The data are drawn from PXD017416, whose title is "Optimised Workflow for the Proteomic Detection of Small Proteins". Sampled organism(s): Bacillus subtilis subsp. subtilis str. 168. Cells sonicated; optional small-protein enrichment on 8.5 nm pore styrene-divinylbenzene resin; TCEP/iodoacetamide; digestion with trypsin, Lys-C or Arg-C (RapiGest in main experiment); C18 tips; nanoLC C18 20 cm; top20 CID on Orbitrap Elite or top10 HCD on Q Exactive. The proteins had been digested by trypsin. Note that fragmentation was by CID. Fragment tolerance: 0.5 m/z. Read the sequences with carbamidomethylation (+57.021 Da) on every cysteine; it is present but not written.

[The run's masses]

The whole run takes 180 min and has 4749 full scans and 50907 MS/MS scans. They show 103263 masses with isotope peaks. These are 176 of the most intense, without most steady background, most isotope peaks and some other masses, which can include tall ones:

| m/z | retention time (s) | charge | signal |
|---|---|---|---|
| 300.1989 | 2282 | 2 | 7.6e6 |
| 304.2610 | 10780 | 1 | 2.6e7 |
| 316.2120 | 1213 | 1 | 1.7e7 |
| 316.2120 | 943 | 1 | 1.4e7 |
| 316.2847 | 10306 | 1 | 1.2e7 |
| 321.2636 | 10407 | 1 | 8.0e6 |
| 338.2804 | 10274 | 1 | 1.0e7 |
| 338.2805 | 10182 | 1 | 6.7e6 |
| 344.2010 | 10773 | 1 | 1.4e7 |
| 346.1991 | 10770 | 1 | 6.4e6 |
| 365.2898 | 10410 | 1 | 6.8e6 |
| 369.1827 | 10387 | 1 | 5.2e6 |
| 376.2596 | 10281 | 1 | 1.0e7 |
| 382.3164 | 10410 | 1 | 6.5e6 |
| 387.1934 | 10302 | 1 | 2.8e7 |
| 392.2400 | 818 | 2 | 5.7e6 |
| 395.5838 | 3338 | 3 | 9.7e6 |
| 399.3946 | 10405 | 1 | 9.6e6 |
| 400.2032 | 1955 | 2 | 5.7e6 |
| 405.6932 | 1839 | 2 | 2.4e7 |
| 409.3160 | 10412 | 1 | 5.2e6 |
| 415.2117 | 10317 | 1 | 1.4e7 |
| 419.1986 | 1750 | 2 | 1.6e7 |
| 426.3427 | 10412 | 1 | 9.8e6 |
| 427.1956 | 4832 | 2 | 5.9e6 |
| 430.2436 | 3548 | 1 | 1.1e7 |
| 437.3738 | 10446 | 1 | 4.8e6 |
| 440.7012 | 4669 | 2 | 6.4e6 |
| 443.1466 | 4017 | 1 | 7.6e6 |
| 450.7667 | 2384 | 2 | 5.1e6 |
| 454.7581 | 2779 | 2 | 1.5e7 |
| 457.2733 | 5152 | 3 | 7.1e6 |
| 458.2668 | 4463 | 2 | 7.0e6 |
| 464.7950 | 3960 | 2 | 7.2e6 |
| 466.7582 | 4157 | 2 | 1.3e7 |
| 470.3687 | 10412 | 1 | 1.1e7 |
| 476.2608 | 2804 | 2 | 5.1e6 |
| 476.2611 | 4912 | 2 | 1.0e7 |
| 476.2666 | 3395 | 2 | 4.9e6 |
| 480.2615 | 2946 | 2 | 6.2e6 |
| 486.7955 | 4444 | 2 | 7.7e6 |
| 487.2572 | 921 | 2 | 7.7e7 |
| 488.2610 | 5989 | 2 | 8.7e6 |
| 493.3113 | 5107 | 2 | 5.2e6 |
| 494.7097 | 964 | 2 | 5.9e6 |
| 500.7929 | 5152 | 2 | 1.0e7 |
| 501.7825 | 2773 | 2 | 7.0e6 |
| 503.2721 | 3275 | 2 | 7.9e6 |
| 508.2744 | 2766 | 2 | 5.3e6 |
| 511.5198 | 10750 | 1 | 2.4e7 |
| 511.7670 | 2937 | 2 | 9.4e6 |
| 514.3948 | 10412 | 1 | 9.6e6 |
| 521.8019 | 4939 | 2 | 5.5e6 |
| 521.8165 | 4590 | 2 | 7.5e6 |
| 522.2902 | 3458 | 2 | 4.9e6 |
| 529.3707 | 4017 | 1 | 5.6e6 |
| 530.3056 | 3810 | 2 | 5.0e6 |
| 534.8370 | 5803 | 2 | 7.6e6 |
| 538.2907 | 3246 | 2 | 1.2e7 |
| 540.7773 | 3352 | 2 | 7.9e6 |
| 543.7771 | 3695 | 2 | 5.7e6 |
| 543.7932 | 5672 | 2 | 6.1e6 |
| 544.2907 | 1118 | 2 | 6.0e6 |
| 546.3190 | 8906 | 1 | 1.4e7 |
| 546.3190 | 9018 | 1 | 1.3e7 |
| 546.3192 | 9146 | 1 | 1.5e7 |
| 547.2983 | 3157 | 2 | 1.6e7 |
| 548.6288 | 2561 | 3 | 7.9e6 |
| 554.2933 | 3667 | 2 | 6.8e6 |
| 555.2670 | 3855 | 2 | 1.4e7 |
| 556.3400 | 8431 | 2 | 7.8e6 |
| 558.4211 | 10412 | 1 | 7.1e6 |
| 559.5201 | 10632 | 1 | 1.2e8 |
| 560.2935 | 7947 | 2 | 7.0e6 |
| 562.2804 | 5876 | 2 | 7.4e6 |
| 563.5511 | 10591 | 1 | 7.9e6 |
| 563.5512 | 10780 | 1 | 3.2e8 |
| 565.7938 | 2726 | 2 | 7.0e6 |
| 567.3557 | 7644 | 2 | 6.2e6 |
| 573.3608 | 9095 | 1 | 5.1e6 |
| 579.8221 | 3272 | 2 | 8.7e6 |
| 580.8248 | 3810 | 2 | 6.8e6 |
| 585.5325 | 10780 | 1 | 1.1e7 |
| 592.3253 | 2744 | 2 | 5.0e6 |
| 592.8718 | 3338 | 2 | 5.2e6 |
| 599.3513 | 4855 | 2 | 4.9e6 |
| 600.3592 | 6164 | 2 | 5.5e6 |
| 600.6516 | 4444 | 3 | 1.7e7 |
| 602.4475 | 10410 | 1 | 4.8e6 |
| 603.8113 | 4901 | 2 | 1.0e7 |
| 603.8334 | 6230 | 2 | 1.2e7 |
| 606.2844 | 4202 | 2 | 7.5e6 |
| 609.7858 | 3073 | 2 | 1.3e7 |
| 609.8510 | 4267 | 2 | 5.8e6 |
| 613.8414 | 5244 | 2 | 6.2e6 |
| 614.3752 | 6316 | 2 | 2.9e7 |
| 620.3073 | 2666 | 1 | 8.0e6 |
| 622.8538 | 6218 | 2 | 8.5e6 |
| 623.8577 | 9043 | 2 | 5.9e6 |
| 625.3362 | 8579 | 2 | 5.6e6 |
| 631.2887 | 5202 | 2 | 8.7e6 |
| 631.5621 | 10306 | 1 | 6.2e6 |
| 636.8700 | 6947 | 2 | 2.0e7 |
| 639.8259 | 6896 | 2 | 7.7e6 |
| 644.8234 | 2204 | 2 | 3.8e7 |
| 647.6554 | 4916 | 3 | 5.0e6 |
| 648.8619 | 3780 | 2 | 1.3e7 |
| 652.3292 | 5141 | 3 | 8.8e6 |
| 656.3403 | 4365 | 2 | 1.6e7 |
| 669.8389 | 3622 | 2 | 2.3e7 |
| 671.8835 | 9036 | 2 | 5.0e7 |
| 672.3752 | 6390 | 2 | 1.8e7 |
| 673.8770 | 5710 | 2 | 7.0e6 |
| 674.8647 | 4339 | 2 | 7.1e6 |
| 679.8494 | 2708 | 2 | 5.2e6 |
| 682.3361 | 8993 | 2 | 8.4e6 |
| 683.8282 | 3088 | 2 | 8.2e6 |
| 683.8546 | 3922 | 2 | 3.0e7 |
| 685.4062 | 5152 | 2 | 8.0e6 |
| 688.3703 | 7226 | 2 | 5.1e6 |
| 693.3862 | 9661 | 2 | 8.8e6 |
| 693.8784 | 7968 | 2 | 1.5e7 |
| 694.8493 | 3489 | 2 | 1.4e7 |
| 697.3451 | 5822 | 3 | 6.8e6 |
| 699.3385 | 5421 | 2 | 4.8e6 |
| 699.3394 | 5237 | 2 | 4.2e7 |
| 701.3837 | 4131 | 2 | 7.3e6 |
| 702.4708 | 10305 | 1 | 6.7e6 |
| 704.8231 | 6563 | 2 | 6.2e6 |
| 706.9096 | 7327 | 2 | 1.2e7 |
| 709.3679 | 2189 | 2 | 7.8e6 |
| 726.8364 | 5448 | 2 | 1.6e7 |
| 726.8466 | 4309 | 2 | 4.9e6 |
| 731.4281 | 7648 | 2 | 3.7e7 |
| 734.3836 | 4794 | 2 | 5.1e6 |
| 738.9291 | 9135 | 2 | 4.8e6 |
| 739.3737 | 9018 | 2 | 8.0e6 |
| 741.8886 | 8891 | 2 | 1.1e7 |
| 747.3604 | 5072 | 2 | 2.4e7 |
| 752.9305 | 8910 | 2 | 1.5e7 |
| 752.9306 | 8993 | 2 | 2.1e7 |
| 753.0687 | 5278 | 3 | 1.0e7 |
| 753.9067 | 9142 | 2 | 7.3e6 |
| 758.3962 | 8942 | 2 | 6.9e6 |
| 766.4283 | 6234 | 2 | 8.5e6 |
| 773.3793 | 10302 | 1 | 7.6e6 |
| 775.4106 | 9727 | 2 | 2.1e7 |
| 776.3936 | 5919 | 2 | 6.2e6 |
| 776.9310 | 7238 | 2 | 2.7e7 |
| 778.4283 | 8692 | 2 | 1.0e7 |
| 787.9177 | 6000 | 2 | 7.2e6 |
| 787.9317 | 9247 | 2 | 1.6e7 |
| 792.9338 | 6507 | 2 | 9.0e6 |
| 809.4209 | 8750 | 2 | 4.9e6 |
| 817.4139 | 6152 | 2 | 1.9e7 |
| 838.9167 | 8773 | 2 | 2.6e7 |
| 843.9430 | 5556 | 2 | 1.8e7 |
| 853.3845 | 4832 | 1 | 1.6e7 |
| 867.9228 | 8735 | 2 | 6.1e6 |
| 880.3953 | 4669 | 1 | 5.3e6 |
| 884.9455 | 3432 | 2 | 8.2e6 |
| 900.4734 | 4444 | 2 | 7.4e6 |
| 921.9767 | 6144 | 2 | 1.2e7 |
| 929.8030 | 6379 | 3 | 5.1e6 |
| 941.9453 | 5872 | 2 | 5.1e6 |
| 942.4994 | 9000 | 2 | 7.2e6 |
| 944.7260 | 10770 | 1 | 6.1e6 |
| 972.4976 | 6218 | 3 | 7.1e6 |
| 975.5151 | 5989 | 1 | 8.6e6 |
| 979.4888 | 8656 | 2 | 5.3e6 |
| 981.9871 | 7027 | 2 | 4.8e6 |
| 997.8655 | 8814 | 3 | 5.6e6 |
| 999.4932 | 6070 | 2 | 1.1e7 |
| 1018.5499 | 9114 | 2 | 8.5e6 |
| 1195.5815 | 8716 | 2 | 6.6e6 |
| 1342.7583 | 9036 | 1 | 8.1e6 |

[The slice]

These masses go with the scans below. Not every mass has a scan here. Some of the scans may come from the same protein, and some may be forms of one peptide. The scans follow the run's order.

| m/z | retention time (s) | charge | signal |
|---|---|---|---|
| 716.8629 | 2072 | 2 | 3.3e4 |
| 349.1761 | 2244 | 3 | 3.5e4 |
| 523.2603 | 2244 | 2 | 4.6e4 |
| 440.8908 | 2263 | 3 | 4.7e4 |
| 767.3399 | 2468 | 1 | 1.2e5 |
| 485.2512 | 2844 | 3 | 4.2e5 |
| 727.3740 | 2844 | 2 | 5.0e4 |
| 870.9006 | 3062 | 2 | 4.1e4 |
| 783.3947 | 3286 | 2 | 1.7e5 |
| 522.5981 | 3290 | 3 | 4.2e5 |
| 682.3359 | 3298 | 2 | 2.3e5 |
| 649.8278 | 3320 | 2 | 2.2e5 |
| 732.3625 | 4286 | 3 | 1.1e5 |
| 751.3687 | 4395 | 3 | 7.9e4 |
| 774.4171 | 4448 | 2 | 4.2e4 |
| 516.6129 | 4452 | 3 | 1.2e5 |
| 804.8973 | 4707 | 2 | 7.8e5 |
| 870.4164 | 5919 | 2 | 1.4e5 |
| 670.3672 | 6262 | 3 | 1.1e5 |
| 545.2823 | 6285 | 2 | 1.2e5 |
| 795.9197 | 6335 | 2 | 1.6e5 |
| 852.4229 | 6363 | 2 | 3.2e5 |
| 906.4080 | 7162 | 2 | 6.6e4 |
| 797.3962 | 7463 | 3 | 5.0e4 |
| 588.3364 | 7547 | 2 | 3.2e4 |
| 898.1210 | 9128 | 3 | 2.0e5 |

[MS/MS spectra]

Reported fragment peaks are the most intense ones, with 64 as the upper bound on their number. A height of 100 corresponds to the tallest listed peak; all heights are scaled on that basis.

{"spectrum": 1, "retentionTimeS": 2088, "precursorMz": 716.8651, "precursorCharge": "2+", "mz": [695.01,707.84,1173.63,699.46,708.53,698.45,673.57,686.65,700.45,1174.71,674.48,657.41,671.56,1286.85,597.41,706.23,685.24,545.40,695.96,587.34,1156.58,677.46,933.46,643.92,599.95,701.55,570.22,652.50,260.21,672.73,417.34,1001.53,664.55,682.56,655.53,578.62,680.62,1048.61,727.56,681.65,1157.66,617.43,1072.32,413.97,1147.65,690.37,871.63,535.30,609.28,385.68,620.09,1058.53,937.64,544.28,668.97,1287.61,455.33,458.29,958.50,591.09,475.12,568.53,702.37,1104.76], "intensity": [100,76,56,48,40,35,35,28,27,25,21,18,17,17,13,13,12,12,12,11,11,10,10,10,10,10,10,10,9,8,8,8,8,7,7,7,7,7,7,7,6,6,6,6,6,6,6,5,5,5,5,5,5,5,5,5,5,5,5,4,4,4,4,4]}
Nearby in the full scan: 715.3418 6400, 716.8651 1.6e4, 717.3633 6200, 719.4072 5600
Peak labels: -
Peptide: unidentified

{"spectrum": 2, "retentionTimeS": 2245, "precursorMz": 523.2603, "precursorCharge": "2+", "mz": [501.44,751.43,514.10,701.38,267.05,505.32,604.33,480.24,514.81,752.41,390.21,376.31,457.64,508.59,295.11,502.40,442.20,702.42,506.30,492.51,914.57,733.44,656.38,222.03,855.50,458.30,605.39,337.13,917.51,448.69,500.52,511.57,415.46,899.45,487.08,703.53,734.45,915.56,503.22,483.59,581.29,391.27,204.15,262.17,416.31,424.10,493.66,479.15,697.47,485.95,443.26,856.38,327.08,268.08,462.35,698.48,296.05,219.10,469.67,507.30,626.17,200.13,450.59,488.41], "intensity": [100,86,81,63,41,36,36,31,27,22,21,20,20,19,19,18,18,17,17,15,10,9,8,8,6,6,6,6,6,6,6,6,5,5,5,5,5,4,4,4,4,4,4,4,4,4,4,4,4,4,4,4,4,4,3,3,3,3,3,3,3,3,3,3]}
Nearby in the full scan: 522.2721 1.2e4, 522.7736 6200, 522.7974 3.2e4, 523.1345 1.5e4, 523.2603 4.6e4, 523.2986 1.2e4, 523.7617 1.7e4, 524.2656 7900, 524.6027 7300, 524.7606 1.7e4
Peak labels:
390.21	y3
505.32	y4
604.33	y5
751.43	y6
376.31	y6++
914.57	y7
457.64	y7++
295.11	b2
442.20	b3
656.38	b5
899.45	b7
733.44	y6-H2O
424.10	b3-H2O
267.05	a2
514.10	precursor-H2O++
391.27	y3 13C
443.26	b3 13C
506.30	y4 13C
605.39	y5 13C
752.41	y6 13C
915.56	y7 13C
Peptide: MYFVDRSK
Reliability: 0.99
Other contenders: none close
Protein: Putative RNase YutE (yutE, O32126)

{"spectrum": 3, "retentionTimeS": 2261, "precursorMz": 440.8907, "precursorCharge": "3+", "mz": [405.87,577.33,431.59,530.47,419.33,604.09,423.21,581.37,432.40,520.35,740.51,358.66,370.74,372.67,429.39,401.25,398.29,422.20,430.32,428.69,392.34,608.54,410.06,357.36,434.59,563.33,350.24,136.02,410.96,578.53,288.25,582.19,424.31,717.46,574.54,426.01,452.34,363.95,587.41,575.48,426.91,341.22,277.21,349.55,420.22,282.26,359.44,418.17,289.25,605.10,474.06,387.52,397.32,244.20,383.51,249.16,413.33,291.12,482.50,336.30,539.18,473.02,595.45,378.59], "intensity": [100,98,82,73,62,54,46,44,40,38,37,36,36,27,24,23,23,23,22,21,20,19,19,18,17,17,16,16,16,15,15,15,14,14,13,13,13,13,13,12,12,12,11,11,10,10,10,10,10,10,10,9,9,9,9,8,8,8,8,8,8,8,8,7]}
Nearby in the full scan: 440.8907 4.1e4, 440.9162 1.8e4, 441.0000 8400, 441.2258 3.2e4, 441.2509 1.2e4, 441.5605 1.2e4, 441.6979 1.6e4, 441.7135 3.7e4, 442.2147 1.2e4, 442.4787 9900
Peak labels:
244.20	y2
357.36	y3
520.35	y4
577.33	y5
740.51	y6
370.74	y6++
581.37	b5
372.67	b6++
401.25	b7++
539.18	b9++
249.16	b2-H2O
563.33	b5-H2O
530.47	b9-H2O++
136.02	imm Y
578.53	y5 13C
582.19	b5 13C
Peptide: EHVSQYGYIPK
Reliability: 0.99
Other contenders: none close
Protein: Maltose-6'-phosphate glucosidase (glvA, P54716)

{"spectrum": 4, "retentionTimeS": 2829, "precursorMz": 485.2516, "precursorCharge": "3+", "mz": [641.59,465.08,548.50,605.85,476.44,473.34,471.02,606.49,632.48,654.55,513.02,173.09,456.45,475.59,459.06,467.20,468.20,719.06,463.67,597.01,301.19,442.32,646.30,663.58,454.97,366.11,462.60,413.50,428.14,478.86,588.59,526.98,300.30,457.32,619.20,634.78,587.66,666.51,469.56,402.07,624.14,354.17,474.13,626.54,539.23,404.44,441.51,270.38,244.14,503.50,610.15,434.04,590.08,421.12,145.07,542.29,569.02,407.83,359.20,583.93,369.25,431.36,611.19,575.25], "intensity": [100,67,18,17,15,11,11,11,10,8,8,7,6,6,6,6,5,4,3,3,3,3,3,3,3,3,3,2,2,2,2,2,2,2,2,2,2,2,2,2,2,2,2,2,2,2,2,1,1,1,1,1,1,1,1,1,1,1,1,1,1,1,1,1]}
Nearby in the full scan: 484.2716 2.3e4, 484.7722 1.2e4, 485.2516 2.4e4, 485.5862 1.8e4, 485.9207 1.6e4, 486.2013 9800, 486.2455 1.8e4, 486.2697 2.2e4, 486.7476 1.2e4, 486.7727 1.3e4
Peak labels:
456.45	y8++
513.02	y9++
548.50	y10++
605.85	y11++
641.59	y12++
173.09	b1
526.98	b9++
632.48	y12-H2O++
654.55	b12++ or y6
Peptide: [Carbamyl]-EADALTRDHIAAK
Reliability: 0.85
Other contenders: none close
Protein: Uncharacterized peptidase YqhT (yqhT, P54518)

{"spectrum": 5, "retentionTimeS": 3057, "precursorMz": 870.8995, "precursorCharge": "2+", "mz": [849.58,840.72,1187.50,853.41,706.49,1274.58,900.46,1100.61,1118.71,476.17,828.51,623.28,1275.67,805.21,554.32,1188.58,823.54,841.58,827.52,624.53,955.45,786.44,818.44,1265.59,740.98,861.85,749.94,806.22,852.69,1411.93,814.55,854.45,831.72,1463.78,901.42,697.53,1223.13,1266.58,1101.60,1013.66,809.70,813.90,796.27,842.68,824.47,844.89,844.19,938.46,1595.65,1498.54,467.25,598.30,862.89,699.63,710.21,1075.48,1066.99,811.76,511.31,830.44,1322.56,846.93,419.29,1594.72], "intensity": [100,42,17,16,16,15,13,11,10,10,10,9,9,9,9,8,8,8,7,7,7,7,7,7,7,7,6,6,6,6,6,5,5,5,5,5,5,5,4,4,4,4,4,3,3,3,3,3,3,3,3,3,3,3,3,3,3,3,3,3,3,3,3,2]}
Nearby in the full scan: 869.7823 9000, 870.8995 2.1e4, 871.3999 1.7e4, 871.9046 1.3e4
Peak labels:
419.29	y4
476.17	y5
786.44	y7
900.46	y8
1013.66	y9
1100.61	y10
1187.50	y11
1274.58	y12
706.49	y13++
749.94	y14++
813.90	y15++
467.25	b4
554.32	b5
955.45	b9
1118.71	b10
1265.59	b11
1322.56	b12
1594.72	b15
805.21	y15-H2O++
710.21	b7-H2O
823.54	b8-H2O
938.46	b9-NH3
1463.78	b14-NH3
623.28	y6 or b6-H2O
901.42	y8 13C
1188.58	y11 13C
1266.58	b11 13C
1275.67	y12 13C
Peptide: [Carbamyl]-AQSHSSSINYFGSANK
Reliability: 0.85
Other contenders: none close
Protein: Xylose isomerase (xylA, P0CI80)

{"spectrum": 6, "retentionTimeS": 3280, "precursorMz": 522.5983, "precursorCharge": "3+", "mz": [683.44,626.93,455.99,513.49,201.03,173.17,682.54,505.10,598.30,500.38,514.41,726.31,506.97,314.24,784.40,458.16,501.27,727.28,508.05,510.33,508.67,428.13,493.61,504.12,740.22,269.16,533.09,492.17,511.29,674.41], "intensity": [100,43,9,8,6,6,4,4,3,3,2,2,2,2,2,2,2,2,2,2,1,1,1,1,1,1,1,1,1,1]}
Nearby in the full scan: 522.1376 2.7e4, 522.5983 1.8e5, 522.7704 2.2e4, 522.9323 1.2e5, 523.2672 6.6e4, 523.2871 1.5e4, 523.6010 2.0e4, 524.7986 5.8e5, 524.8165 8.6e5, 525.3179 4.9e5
Peak labels:
598.30	y9++
626.93	y10++
683.44	y11++
201.03	b2
314.24	b3
500.38	b5
173.17	a2
455.99	y7++ or y11+++
Peptide: SLIGERFTEEEQK
Reliability: 0.99
Other contenders: none close
Protein: Uncharacterized protein YkzF (ykzF, O31697)

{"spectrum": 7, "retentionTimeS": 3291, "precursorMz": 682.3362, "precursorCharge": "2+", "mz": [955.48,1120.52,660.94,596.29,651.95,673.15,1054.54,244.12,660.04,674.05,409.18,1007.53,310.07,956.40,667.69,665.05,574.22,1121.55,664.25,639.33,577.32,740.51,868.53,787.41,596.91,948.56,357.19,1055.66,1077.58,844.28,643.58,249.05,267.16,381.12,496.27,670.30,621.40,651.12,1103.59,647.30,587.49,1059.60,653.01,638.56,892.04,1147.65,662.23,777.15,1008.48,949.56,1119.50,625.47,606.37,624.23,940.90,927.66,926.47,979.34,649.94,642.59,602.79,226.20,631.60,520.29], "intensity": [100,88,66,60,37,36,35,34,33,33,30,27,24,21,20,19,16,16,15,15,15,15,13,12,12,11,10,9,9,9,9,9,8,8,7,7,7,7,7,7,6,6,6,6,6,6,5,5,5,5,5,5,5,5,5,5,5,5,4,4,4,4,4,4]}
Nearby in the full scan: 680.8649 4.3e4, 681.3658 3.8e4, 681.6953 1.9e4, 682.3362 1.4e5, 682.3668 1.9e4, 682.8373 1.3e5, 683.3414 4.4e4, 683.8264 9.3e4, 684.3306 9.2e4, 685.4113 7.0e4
Against scan 3, the neutral mass is about 43.01 Da heavier. The peaks in common include scan 3's y2, y3, y4, y5 and y6. Shifted by that mass: scan 3's b5 to 624.23.
Peak labels:
244.12	y2
357.19	y3
520.29	y4
577.32	y5
740.51	y6
868.53	y7
955.48	y8
1054.54	y9
596.29	y10++
310.07	b2
409.18	b3
496.27	b4
624.23	b5
787.41	b6
844.28	b7
1007.53	b8
1120.52	b9
226.20	y2-H2O
606.37	b5-H2O
1103.59	b9-NH3
381.12	a3
673.15	precursor-H2O++
956.40	y8 13C
1008.48	b8 13C
1055.66	y9 13C
1121.55	b9 13C
Peptide: [Carbamyl]-EHVSQYGYIPK
Reliability: 0.90
Other contenders: none close
Protein: Maltose-6'-phosphate glucosidase (glvA, P54716)

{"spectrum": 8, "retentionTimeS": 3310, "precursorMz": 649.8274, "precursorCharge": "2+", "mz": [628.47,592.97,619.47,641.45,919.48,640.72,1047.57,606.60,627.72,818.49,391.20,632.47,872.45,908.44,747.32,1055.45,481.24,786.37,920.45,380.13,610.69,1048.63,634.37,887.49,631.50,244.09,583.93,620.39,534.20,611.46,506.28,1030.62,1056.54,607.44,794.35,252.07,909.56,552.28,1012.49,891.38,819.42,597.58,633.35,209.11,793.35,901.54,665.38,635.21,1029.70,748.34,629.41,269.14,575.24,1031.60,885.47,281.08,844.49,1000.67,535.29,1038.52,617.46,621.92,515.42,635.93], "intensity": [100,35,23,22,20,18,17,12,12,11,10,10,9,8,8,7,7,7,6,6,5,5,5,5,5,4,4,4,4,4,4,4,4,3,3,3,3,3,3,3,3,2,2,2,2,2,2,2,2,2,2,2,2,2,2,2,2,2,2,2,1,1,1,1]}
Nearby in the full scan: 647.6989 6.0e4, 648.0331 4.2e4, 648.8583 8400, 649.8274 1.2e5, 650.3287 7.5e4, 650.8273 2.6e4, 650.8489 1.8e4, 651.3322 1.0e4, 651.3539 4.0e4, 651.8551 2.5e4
Peak labels:
244.09	y2
391.20	y3
506.28	y4
634.37	y5
747.32	y6
818.49	y7
919.48	y8
1047.57	y9
592.97	y10++
252.07	b2
380.13	b3
481.24	b4
552.28	b5
665.38	b6
793.35	b7
908.44	b8
1055.45	b9
901.54	y8-H2O
1030.62	y9-NH3
534.20	b5-H2O
891.38	b8-NH3
640.72	precursor-H2O++
635.21	y5 13C
748.34	y6 13C
819.42	y7 13C
909.56	b8 13C
920.45	y8 13C
1031.60	y9-NH3 13C
1048.63	y9 13C
1056.54	b9 13C
Peptide: [Carbamyl]-AHQTALQDFPK
Reliability: 0.85
Other contenders: none close
Protein: Putative RNase YutE (yutE, O32126)

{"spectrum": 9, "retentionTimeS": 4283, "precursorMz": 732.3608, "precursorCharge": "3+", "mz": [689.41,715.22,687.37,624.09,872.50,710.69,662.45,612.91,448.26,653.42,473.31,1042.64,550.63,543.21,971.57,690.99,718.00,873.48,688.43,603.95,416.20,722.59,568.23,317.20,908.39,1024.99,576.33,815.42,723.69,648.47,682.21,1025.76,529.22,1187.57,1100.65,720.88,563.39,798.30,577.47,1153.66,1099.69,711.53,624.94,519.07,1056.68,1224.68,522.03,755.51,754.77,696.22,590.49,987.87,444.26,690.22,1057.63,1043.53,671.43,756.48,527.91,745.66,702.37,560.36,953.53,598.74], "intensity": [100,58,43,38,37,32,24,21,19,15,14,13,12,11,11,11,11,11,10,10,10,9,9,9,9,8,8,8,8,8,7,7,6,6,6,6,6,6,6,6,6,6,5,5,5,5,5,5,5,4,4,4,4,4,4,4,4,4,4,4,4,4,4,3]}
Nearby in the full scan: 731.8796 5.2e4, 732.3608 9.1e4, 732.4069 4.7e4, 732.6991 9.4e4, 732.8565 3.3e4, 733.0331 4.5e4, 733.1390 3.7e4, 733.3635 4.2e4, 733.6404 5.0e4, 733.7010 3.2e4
Peak labels:
590.49	y5
687.37	y6
815.42	y7
872.50	y8
971.57	y9
1042.64	y10
522.03	y10++
908.39	y17++
696.22	b6
527.91	b9++
1153.66	b10
662.45	b12++
1024.99	b19++
568.23	b10-H2O++
603.95	b11-H2O++
612.91	b11++ or y12-H2O++
690.99	b13++ or y13-H2O++
688.43	y6 13C
873.48	y8 13C
1043.53	y10 13C
Peptide: GYCSDITRTVAVGQPSDQLK
Reliability: 0.99
Other contenders: none close
Protein: Uncharacterized peptidase YqhT (yqhT, P54518)

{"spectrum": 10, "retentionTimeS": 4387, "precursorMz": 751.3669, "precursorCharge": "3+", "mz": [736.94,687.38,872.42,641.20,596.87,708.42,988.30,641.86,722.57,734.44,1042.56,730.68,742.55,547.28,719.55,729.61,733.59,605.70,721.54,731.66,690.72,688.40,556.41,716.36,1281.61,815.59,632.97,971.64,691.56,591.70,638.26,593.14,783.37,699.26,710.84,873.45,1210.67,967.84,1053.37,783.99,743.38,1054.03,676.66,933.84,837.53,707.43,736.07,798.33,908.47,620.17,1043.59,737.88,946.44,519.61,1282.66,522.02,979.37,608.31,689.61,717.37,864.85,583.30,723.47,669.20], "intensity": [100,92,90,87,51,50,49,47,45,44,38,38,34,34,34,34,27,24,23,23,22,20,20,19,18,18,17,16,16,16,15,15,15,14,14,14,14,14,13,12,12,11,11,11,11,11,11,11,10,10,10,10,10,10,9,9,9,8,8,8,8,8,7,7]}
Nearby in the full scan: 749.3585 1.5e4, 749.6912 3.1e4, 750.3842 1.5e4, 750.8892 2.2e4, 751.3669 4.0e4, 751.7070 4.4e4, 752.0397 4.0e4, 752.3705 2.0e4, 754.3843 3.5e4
Peak labels: -
Peptide: unidentified

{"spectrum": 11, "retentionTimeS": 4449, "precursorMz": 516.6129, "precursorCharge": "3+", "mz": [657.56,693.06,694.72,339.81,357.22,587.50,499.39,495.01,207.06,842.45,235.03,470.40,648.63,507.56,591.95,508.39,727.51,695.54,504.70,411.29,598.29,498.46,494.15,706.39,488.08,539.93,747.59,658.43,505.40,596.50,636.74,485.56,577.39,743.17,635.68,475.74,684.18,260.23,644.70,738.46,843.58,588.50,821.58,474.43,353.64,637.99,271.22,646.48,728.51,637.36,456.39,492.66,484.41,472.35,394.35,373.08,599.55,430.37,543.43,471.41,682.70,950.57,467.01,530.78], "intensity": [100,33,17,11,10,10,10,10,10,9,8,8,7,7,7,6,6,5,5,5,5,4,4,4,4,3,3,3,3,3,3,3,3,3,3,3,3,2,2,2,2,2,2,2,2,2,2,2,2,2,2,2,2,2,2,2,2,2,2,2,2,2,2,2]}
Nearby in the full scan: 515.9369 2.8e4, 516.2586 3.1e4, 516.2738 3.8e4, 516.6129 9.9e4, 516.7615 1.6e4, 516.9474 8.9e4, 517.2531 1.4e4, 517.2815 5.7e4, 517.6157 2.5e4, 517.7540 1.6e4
Peak labels:
260.23	y2
357.22	y3
470.40	y4
598.29	y5
727.51	y6
842.45	y7
591.95	y10++
657.56	y11++
693.06	y12++
235.03	b2
706.39	b6
353.64	b6++
821.58	b7
411.29	b7++
475.74	b8++
539.93	b9++
596.50	b10++
587.50	b10-H2O++
207.06	a2
471.41	y4 13C
728.51	y6 13C
843.58	y7 13C
Peptide: YAMRALDEQIPLK
Reliability: 0.99
Other contenders: none close
Protein: Maltose-6'-phosphate glucosidase (glvA, P54716)

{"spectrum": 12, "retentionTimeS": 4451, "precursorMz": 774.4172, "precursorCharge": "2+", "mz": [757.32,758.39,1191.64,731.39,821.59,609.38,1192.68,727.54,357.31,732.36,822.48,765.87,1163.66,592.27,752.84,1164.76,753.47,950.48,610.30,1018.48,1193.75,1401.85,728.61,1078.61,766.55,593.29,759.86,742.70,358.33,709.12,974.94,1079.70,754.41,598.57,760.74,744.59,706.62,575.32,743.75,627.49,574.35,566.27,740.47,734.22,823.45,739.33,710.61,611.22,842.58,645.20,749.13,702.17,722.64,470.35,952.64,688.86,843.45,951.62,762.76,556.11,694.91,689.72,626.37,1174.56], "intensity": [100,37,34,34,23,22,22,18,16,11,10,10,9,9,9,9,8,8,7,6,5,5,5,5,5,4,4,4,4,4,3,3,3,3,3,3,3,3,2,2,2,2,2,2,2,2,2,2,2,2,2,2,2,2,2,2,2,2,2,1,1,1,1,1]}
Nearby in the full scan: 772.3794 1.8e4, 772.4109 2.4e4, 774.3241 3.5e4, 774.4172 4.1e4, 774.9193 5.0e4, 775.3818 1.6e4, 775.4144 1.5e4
The same neutral mass as scan 11, in a different charge state and at about the same time. The peaks in common include scan 11's b7, y3, y5, y6, y7 and y10++.
Peak labels:
357.31	y3
598.57	y5
727.54	y6
842.58	y7
592.27	y10++
821.59	b7
950.48	b8
1078.61	b9
1191.64	b10
1401.85	b12
575.32	b5-H2O
1163.66	a10
358.33	y3 13C
728.61	y6 13C
822.48	b7 13C
951.62	b8 13C
1079.70	b9 13C
1192.68	b10 13C
Peptide: YAMRALDEQIPLK
Reliability: 0.99
Other contenders: none close
Protein: Maltose-6'-phosphate glucosidase (glvA, P54716)

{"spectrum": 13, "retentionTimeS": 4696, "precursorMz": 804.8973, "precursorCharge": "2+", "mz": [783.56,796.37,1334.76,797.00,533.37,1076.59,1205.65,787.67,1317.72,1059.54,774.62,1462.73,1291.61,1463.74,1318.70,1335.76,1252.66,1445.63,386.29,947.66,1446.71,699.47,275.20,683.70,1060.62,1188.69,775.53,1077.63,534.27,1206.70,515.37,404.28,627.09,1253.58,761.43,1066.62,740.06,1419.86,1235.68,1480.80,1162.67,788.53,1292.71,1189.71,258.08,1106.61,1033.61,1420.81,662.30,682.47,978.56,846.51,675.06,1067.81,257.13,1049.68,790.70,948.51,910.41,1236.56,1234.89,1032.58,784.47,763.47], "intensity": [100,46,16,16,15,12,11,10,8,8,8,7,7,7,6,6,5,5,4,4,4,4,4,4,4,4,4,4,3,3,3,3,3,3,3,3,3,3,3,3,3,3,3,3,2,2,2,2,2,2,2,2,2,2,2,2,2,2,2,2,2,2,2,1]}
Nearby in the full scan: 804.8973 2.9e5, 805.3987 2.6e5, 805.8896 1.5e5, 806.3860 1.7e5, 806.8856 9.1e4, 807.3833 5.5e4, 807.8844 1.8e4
Peak labels:
275.20	y2
404.28	y3
533.37	y4
662.30	y5
1066.62	y8
1252.66	y10
740.06	y12++
699.47	b6
846.51	b7
947.66	b8
1076.59	b9
1205.65	b10
1334.76	b11
1462.73	b12
1235.68	y10-NH3
682.47	b6-NH3
1059.54	b9-NH3
1188.69	b10-NH3
1317.72	b11-NH3
1445.63	b12-NH3
796.37	precursor-H2O++
534.27	y4 13C
948.51	b8 13C
1060.62	b9-NH3 13C
1067.81	y8 13C
1077.63	b9 13C
1189.71	b10-NH3 13C
1206.70	b10 13C
1236.56	y10-NH3 13C
1253.58	y10 13C
1318.70	b11-NH3 13C
1335.76	b11 13C
1446.71	b12-NH3 13C
1463.74	b12 13C
Peptide: [Carbamyl]-SLIGERFTEEEQK
Reliability: 0.90
Other contenders: none close
Protein: Uncharacterized protein YkzF (ykzF, O31697)

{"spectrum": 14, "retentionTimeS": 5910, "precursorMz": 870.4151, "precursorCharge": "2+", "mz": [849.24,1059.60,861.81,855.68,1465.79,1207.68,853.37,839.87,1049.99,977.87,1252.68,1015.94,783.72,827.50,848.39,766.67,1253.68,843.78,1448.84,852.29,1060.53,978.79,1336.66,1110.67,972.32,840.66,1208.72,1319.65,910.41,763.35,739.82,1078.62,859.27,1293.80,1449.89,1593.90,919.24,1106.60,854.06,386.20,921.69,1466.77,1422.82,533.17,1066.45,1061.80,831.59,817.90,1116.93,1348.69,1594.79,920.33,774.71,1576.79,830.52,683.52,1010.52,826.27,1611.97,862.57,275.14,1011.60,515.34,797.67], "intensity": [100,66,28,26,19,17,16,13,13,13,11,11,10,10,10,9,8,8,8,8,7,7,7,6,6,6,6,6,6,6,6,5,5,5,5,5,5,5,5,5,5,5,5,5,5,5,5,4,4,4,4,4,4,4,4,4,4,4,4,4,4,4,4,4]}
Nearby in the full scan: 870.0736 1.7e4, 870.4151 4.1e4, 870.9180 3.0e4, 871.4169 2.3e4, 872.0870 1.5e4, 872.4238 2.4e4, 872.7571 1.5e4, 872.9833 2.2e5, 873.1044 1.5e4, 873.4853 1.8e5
Relative to scan 13, this peptide measures about 131.04 Da heavier. The peaks in common include scan 13's y2 and y10. Shifted by that mass: scan 13's b6 to 830.52 (b7 here), b8 to 1078.62 (b9 here), b9 to 1207.68 (b10 here), b10 to 1336.66 (b11 here), b11 to 1465.79 (b12 here).
Peak labels:
275.14	y2
763.35	y6
910.41	y7
1252.68	y10
683.52	y11++
783.72	y13++
830.52	b7
1078.62	b9
1207.68	b10
1336.66	b11
1465.79	b12
1593.90	b13
386.20	y3-H2O
515.34	y4-H2O
1348.69	y11-NH3
1319.65	b11-NH3
1448.84	b12-NH3
1576.79	b13-NH3
861.81	precursor-H2O++
1208.72	b10 13C
1253.68	y10 13C
1449.89	b12-NH3 13C
1466.77	b12 13C
1594.79	b13 13C
Peptide: [Carbamyl]-MSLIGERFTEEEQK
Reliability: 0.90
Other contenders: none close
Protein: Uncharacterized protein YkzF (ykzF, O31697)

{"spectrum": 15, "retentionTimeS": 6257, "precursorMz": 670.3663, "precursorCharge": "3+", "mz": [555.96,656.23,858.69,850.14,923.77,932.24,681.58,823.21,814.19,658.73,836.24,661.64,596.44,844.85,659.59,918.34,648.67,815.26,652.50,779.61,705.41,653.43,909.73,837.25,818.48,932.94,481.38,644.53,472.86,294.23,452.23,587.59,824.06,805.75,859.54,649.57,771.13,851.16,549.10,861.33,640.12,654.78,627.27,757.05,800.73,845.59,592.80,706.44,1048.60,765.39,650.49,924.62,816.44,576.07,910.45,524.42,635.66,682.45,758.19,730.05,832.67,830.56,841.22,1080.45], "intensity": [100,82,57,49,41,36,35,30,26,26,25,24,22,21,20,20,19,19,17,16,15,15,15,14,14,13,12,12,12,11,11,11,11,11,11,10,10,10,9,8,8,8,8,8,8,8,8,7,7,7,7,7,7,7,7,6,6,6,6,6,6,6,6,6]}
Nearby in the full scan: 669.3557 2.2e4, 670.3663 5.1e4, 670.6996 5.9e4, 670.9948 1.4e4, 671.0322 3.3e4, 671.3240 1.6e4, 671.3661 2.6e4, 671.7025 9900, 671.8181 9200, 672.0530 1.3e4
Peak labels:
294.23	y2
452.23	y4
705.41	y7
818.48	y8
1048.60	y10
832.67	b6
596.44	b9++
681.58	b11++
730.05	b12++
779.61	b13++
823.21	b14++
549.10	b14+++
858.69	b15++
932.24	b16++
706.44	y7 13C
Peptide: [Carbamyl]-RIRSYLETELGPVSAFK
Reliability: 0.65
Other contenders: none close
Protein: Putative RNase YutE (yutE, O32126), if the peptide is right

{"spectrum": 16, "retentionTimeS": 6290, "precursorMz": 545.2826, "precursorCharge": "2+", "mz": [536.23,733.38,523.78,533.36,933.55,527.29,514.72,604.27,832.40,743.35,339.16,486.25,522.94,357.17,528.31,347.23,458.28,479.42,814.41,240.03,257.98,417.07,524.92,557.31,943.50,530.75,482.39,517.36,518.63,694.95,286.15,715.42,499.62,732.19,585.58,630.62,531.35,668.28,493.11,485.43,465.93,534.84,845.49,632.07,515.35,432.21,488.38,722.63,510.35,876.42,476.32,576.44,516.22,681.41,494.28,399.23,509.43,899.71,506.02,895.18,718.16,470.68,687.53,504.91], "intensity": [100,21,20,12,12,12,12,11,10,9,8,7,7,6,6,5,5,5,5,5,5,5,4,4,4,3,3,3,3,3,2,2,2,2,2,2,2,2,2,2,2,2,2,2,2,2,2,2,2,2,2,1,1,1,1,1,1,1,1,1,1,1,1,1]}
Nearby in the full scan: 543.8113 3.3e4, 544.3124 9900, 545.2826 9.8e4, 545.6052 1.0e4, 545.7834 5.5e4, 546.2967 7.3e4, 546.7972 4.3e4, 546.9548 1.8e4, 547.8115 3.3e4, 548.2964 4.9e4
Peak labels:
347.23	y3
533.36	y4
604.27	y5
733.38	y6
832.40	y7
933.55	y8
357.17	b3
486.25	b4
557.31	b5
743.35	b6
943.50	b8
339.16	b3-H2O
536.23	precursor-H2O++
Peptide: [Carbamyl]-LTVEAWAEK
Reliability: 0.85
Other contenders: none close
Protein: Maltose-6'-phosphate glucosidase (glvA, P54716)

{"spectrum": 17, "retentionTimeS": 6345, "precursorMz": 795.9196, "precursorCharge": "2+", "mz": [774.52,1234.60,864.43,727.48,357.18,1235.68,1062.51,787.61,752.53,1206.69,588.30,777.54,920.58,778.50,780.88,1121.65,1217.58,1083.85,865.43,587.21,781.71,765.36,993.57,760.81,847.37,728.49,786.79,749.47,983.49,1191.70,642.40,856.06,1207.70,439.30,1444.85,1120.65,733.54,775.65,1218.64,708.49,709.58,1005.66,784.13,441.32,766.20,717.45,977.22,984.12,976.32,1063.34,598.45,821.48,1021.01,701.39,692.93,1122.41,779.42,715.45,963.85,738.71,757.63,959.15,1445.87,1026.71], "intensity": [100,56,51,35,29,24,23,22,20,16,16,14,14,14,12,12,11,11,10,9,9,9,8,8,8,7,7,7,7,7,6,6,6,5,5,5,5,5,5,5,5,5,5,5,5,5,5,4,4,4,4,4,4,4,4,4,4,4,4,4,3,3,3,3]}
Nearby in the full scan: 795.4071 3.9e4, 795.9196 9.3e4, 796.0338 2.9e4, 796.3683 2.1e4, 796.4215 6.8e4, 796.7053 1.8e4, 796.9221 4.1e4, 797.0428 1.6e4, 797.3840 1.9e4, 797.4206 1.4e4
Compared with scan 12, this peptide measures about 43.00 Da heavier. Shared peaks include that scan's y3, y5 and y6. Moved by the same mass: scan 12's b7 to 864.43, b8 to 993.57, b9 to 1121.65, b10 to 1234.60, b12 to 1444.85.
Peak labels:
357.18	y3
598.45	y5
727.48	y6
1026.71	y9
692.93	y12++
749.47	b6
864.43	b7
993.57	b8
1121.65	b9
1234.60	b10
1444.85	b12
847.37	b7-NH3
976.32	b8-NH3
1217.58	b10-NH3
1206.69	a10
728.49	y6 13C
865.43	b7 13C
1218.64	b10-NH3 13C
1235.68	b10 13C
1445.87	b12 13C
Peptide: [Carbamyl]-YAMRALDEQIPLK
Reliability: 0.80
Other contenders: none close
Protein: Maltose-6'-phosphate glucosidase (glvA, P54716), if the peptide is right

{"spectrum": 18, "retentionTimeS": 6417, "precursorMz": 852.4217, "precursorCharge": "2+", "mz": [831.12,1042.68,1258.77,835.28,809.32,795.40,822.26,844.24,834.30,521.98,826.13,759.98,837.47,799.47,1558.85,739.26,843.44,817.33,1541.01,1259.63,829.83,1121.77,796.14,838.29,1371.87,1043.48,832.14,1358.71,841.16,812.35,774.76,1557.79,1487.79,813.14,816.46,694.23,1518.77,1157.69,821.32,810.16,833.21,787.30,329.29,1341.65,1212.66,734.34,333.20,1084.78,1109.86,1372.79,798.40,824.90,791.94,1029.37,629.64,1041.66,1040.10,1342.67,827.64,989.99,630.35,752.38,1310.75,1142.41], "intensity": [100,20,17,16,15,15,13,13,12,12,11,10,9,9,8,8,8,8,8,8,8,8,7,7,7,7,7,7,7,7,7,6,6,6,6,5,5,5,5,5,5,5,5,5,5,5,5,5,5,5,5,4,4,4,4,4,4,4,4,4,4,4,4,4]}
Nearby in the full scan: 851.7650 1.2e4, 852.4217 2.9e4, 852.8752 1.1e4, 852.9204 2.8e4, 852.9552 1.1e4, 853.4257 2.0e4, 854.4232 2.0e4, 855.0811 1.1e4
Peak labels:
739.26	y6
1042.68	y8
521.98	y8++
1157.69	y9
1258.77	y10
1371.87	y11
1518.77	y12
759.98	y12++
795.40	y13++
333.20	b3
809.32	b7
1358.71	b11
1557.79	b13
329.29	y3-NH3
1212.66	b10-NH3
1341.65	b11-NH3
843.44	precursor-H2O++
810.16	b7 13C
1043.48	y8 13C
1259.63	y10 13C
1342.67	b11-NH3 13C
1372.79	y11 13C
Peptide: [Carbamyl]-AAFITDFRYTEQAK
Reliability: 0.90
Other contenders: none close
Protein: Uncharacterized peptidase YqhT (yqhT, P54518)

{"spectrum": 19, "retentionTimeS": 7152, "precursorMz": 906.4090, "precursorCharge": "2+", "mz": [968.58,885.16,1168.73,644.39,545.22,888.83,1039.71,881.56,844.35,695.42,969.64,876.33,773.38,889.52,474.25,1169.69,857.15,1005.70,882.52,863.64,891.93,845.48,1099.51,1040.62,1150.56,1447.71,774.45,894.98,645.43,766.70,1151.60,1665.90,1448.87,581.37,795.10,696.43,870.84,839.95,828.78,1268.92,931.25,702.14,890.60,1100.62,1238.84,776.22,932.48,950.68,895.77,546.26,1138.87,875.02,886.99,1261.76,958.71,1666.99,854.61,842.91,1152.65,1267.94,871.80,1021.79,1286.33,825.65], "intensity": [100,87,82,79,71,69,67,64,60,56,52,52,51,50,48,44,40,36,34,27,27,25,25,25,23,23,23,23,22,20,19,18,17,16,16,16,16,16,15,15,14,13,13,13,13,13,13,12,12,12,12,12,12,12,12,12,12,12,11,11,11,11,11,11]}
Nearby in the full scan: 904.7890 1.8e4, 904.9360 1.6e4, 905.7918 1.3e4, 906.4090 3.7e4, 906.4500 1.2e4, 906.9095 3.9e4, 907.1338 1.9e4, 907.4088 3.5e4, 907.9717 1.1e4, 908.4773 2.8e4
Peak labels:
581.37	y5
695.42	y6
881.56	y7
968.58	y8
1039.71	y9
1168.73	y10
474.25	b4
545.22	b5
644.39	b6
773.38	b7
844.35	b8
1447.71	b13
1665.90	b15
1150.56	y10-H2O
1099.51	b10-H2O
546.26	b5 13C
645.43	b6 13C
696.43	y6 13C
774.45	b7 13C
845.48	b8 13C
882.52	y7 13C
969.64	y8 13C
1040.62	y9 13C
1100.62	b10-H2O 13C
1151.60	y10-H2O 13C
1169.69	y10 13C
1448.87	b13 13C
1666.99	b15 13C
Peptide: [Carbamyl]-TEAEAVEASWNDTFAK
Reliability: 0.90
Other contenders: none close
Protein: Maltose-6'-phosphate glucosidase (glvA, P54716)

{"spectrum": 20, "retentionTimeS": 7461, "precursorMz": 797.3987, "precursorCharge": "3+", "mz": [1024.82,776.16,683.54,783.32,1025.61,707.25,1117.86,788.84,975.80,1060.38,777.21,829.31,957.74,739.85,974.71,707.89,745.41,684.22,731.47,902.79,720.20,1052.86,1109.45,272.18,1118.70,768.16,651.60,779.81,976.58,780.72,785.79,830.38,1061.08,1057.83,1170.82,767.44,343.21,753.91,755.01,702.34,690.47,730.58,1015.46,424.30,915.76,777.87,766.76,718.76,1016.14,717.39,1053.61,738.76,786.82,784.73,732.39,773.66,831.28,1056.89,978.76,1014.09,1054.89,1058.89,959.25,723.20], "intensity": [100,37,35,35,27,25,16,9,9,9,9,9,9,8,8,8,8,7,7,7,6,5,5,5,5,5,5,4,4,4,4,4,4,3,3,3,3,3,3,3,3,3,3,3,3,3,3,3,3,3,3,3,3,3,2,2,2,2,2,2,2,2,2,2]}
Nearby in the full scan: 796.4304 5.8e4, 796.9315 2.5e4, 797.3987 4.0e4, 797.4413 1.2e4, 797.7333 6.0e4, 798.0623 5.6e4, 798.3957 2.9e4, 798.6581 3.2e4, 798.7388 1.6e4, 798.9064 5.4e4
Peak labels:
731.47	y7
829.31	y15++
975.80	y17++
1024.82	y18++
683.54	y18+++
1060.38	y19++
707.25	y19+++
1117.86	y20++
272.18	b2
732.39	y7 13C
Peptide: [Carbamyl]-LDAPFFAFHDRDIAPEGSTLK
Reliability: 0.80
Other contenders: none close
Protein: Xylose isomerase (xylA, P0CI80), if the peptide is right

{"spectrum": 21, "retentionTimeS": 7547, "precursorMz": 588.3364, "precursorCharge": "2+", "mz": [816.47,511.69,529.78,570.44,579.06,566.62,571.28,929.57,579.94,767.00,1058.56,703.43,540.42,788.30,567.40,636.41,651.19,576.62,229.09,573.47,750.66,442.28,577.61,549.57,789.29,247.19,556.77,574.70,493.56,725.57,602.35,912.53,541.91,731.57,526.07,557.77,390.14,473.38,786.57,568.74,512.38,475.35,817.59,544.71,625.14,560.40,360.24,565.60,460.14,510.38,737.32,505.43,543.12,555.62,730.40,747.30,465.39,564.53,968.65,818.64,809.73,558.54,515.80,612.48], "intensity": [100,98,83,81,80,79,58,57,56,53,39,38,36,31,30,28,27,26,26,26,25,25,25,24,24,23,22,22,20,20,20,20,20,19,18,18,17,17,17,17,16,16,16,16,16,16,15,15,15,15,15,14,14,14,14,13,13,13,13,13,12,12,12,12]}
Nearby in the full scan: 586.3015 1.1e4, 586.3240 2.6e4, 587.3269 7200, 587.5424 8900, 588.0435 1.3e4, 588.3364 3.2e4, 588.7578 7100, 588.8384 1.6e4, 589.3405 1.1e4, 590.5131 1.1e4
Peak labels:
247.19	y2
360.24	y3
473.38	y4
636.41	y5
540.42	b5
703.43	b6
816.47	b7
929.57	b8
1058.56	b9
912.53	b8-NH3
512.38	a5
579.06	precursor-H2O++
817.59	b7 13C
Peptide: AILNQYILEV
Reliability: 0.99
Other contenders: none close
Protein: Xylose isomerase (xylA, P0CI80)

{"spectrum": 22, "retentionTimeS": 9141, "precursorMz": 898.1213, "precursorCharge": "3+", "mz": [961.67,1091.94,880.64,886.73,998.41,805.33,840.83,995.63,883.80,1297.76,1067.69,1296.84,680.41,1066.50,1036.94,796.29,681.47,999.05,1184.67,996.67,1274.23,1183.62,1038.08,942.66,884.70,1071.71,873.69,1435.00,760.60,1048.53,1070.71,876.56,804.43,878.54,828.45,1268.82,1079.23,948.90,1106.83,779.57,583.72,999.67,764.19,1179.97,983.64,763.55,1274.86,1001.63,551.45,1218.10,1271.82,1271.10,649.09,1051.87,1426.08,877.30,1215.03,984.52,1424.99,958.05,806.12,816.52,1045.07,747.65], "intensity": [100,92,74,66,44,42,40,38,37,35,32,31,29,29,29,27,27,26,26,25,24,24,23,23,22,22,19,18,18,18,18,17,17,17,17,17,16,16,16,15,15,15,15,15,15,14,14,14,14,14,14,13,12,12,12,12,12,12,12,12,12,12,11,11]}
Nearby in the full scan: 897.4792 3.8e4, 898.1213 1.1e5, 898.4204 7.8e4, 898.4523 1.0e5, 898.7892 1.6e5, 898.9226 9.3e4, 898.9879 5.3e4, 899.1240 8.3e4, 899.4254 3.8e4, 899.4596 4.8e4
Peak labels:
551.45	y5
680.41	y6
779.57	y7
880.64	y8
995.63	y9
1066.50	y10
1268.82	y12
883.80	y17++
983.64	b9
1070.71	b10
1183.62	b11
649.09	b12++
1424.99	b13
763.55	b14++
1071.71	b20++
1048.53	y10-H2O
1296.84	y24++ or b12
996.67	y9 13C
1426.08	b13 13C
Peptide: [Carbamyl]-GFEIIEHGGSLIQTTADTVESFGIK
Reliability: 0.35
Other contenders: none close
Protein: Uncharacterized peptidase YqhT (yqhT, P54518), if the peptide is right

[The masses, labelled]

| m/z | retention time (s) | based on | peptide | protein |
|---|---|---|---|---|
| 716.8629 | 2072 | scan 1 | unassigned | - |
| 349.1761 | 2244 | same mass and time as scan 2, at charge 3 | MYFVDRSK | yutE |
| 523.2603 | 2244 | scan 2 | MYFVDRSK | yutE |
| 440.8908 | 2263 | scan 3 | EHVSQYGYIPK | glvA |
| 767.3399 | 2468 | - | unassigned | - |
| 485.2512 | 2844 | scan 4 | [Carbamyl]-EADALTRDHIAAK | yqhT |
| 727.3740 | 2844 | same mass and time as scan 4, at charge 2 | [Carbamyl]-EADALTRDHIAAK | yqhT |
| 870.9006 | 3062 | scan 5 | [Carbamyl]-AQSHSSSINYFGSANK | xylA |
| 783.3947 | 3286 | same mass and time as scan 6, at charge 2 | SLIGERFTEEEQK | ykzF |
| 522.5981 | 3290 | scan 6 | SLIGERFTEEEQK | ykzF |
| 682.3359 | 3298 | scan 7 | [Carbamyl]-EHVSQYGYIPK | glvA |
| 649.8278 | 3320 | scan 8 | [Carbamyl]-AHQTALQDFPK | yutE |
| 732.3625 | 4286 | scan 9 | GYCSDITRTVAVGQPSDQLK | yqhT |
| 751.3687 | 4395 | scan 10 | unassigned | - |
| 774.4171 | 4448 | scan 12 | YAMRALDEQIPLK | glvA |
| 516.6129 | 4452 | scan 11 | YAMRALDEQIPLK | glvA |
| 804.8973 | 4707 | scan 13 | [Carbamyl]-SLIGERFTEEEQK | ykzF |
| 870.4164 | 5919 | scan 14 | [Carbamyl]-MSLIGERFTEEEQK | ykzF |
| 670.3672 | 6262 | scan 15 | [Carbamyl]-RIRSYLETELGPVSAFK (uncertain) | yutE, if the peptide is right |
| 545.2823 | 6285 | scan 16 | [Carbamyl]-LTVEAWAEK | glvA |
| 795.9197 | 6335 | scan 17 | [Carbamyl]-YAMRALDEQIPLK (uncertain) | glvA, if the peptide is right |
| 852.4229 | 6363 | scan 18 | [Carbamyl]-AAFITDFRYTEQAK | yqhT |
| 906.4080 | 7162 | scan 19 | [Carbamyl]-TEAEAVEASWNDTFAK | glvA |
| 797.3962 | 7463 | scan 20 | [Carbamyl]-LDAPFFAFHDRDIAPEGSTLK (uncertain) | xylA, if the peptide is right |
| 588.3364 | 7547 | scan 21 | AILNQYILEV | xylA |
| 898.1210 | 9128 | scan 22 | [Carbamyl]-GFEIIEHGGSLIQTTADTVESFGIK (only a guess) | yqhT, if the peptide is right |

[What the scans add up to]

- Scans 2 and 8: 2 peptides of Putative RNase YutE (yutE, O32126). These scans cover residues 1-8 and 117-127 of its 144 residues. Scan 15 may belong here too.
- Scans 3, 7, 11, 12, 16 and 19: 4 peptides of Maltose-6'-phosphate glucosidase (glvA, P54716). These scans cover residues 92-104, 223-249 and 394-402 of its 449 residues. Scan 17 may belong here too.
- Scans 4, 9 and 18: 3 peptides of Uncharacterized peptidase YqhT (yqhT, P54518). These scans cover residues 46-59, 219-238 and 263-275 of its 353 residues. Scan 22 may belong here too.
- Scans 5 and 21: 2 peptides of Xylose isomerase (xylA, P0CI80). These scans cover residues 2-17 and 436-445 of its 445 residues. Scan 20 may belong here too.
- Scans 6, 13 and 14: 2 peptides of Uncharacterized protein YkzF (ykzF, O31697). These scans cover residues 3-16 of its 65 residues.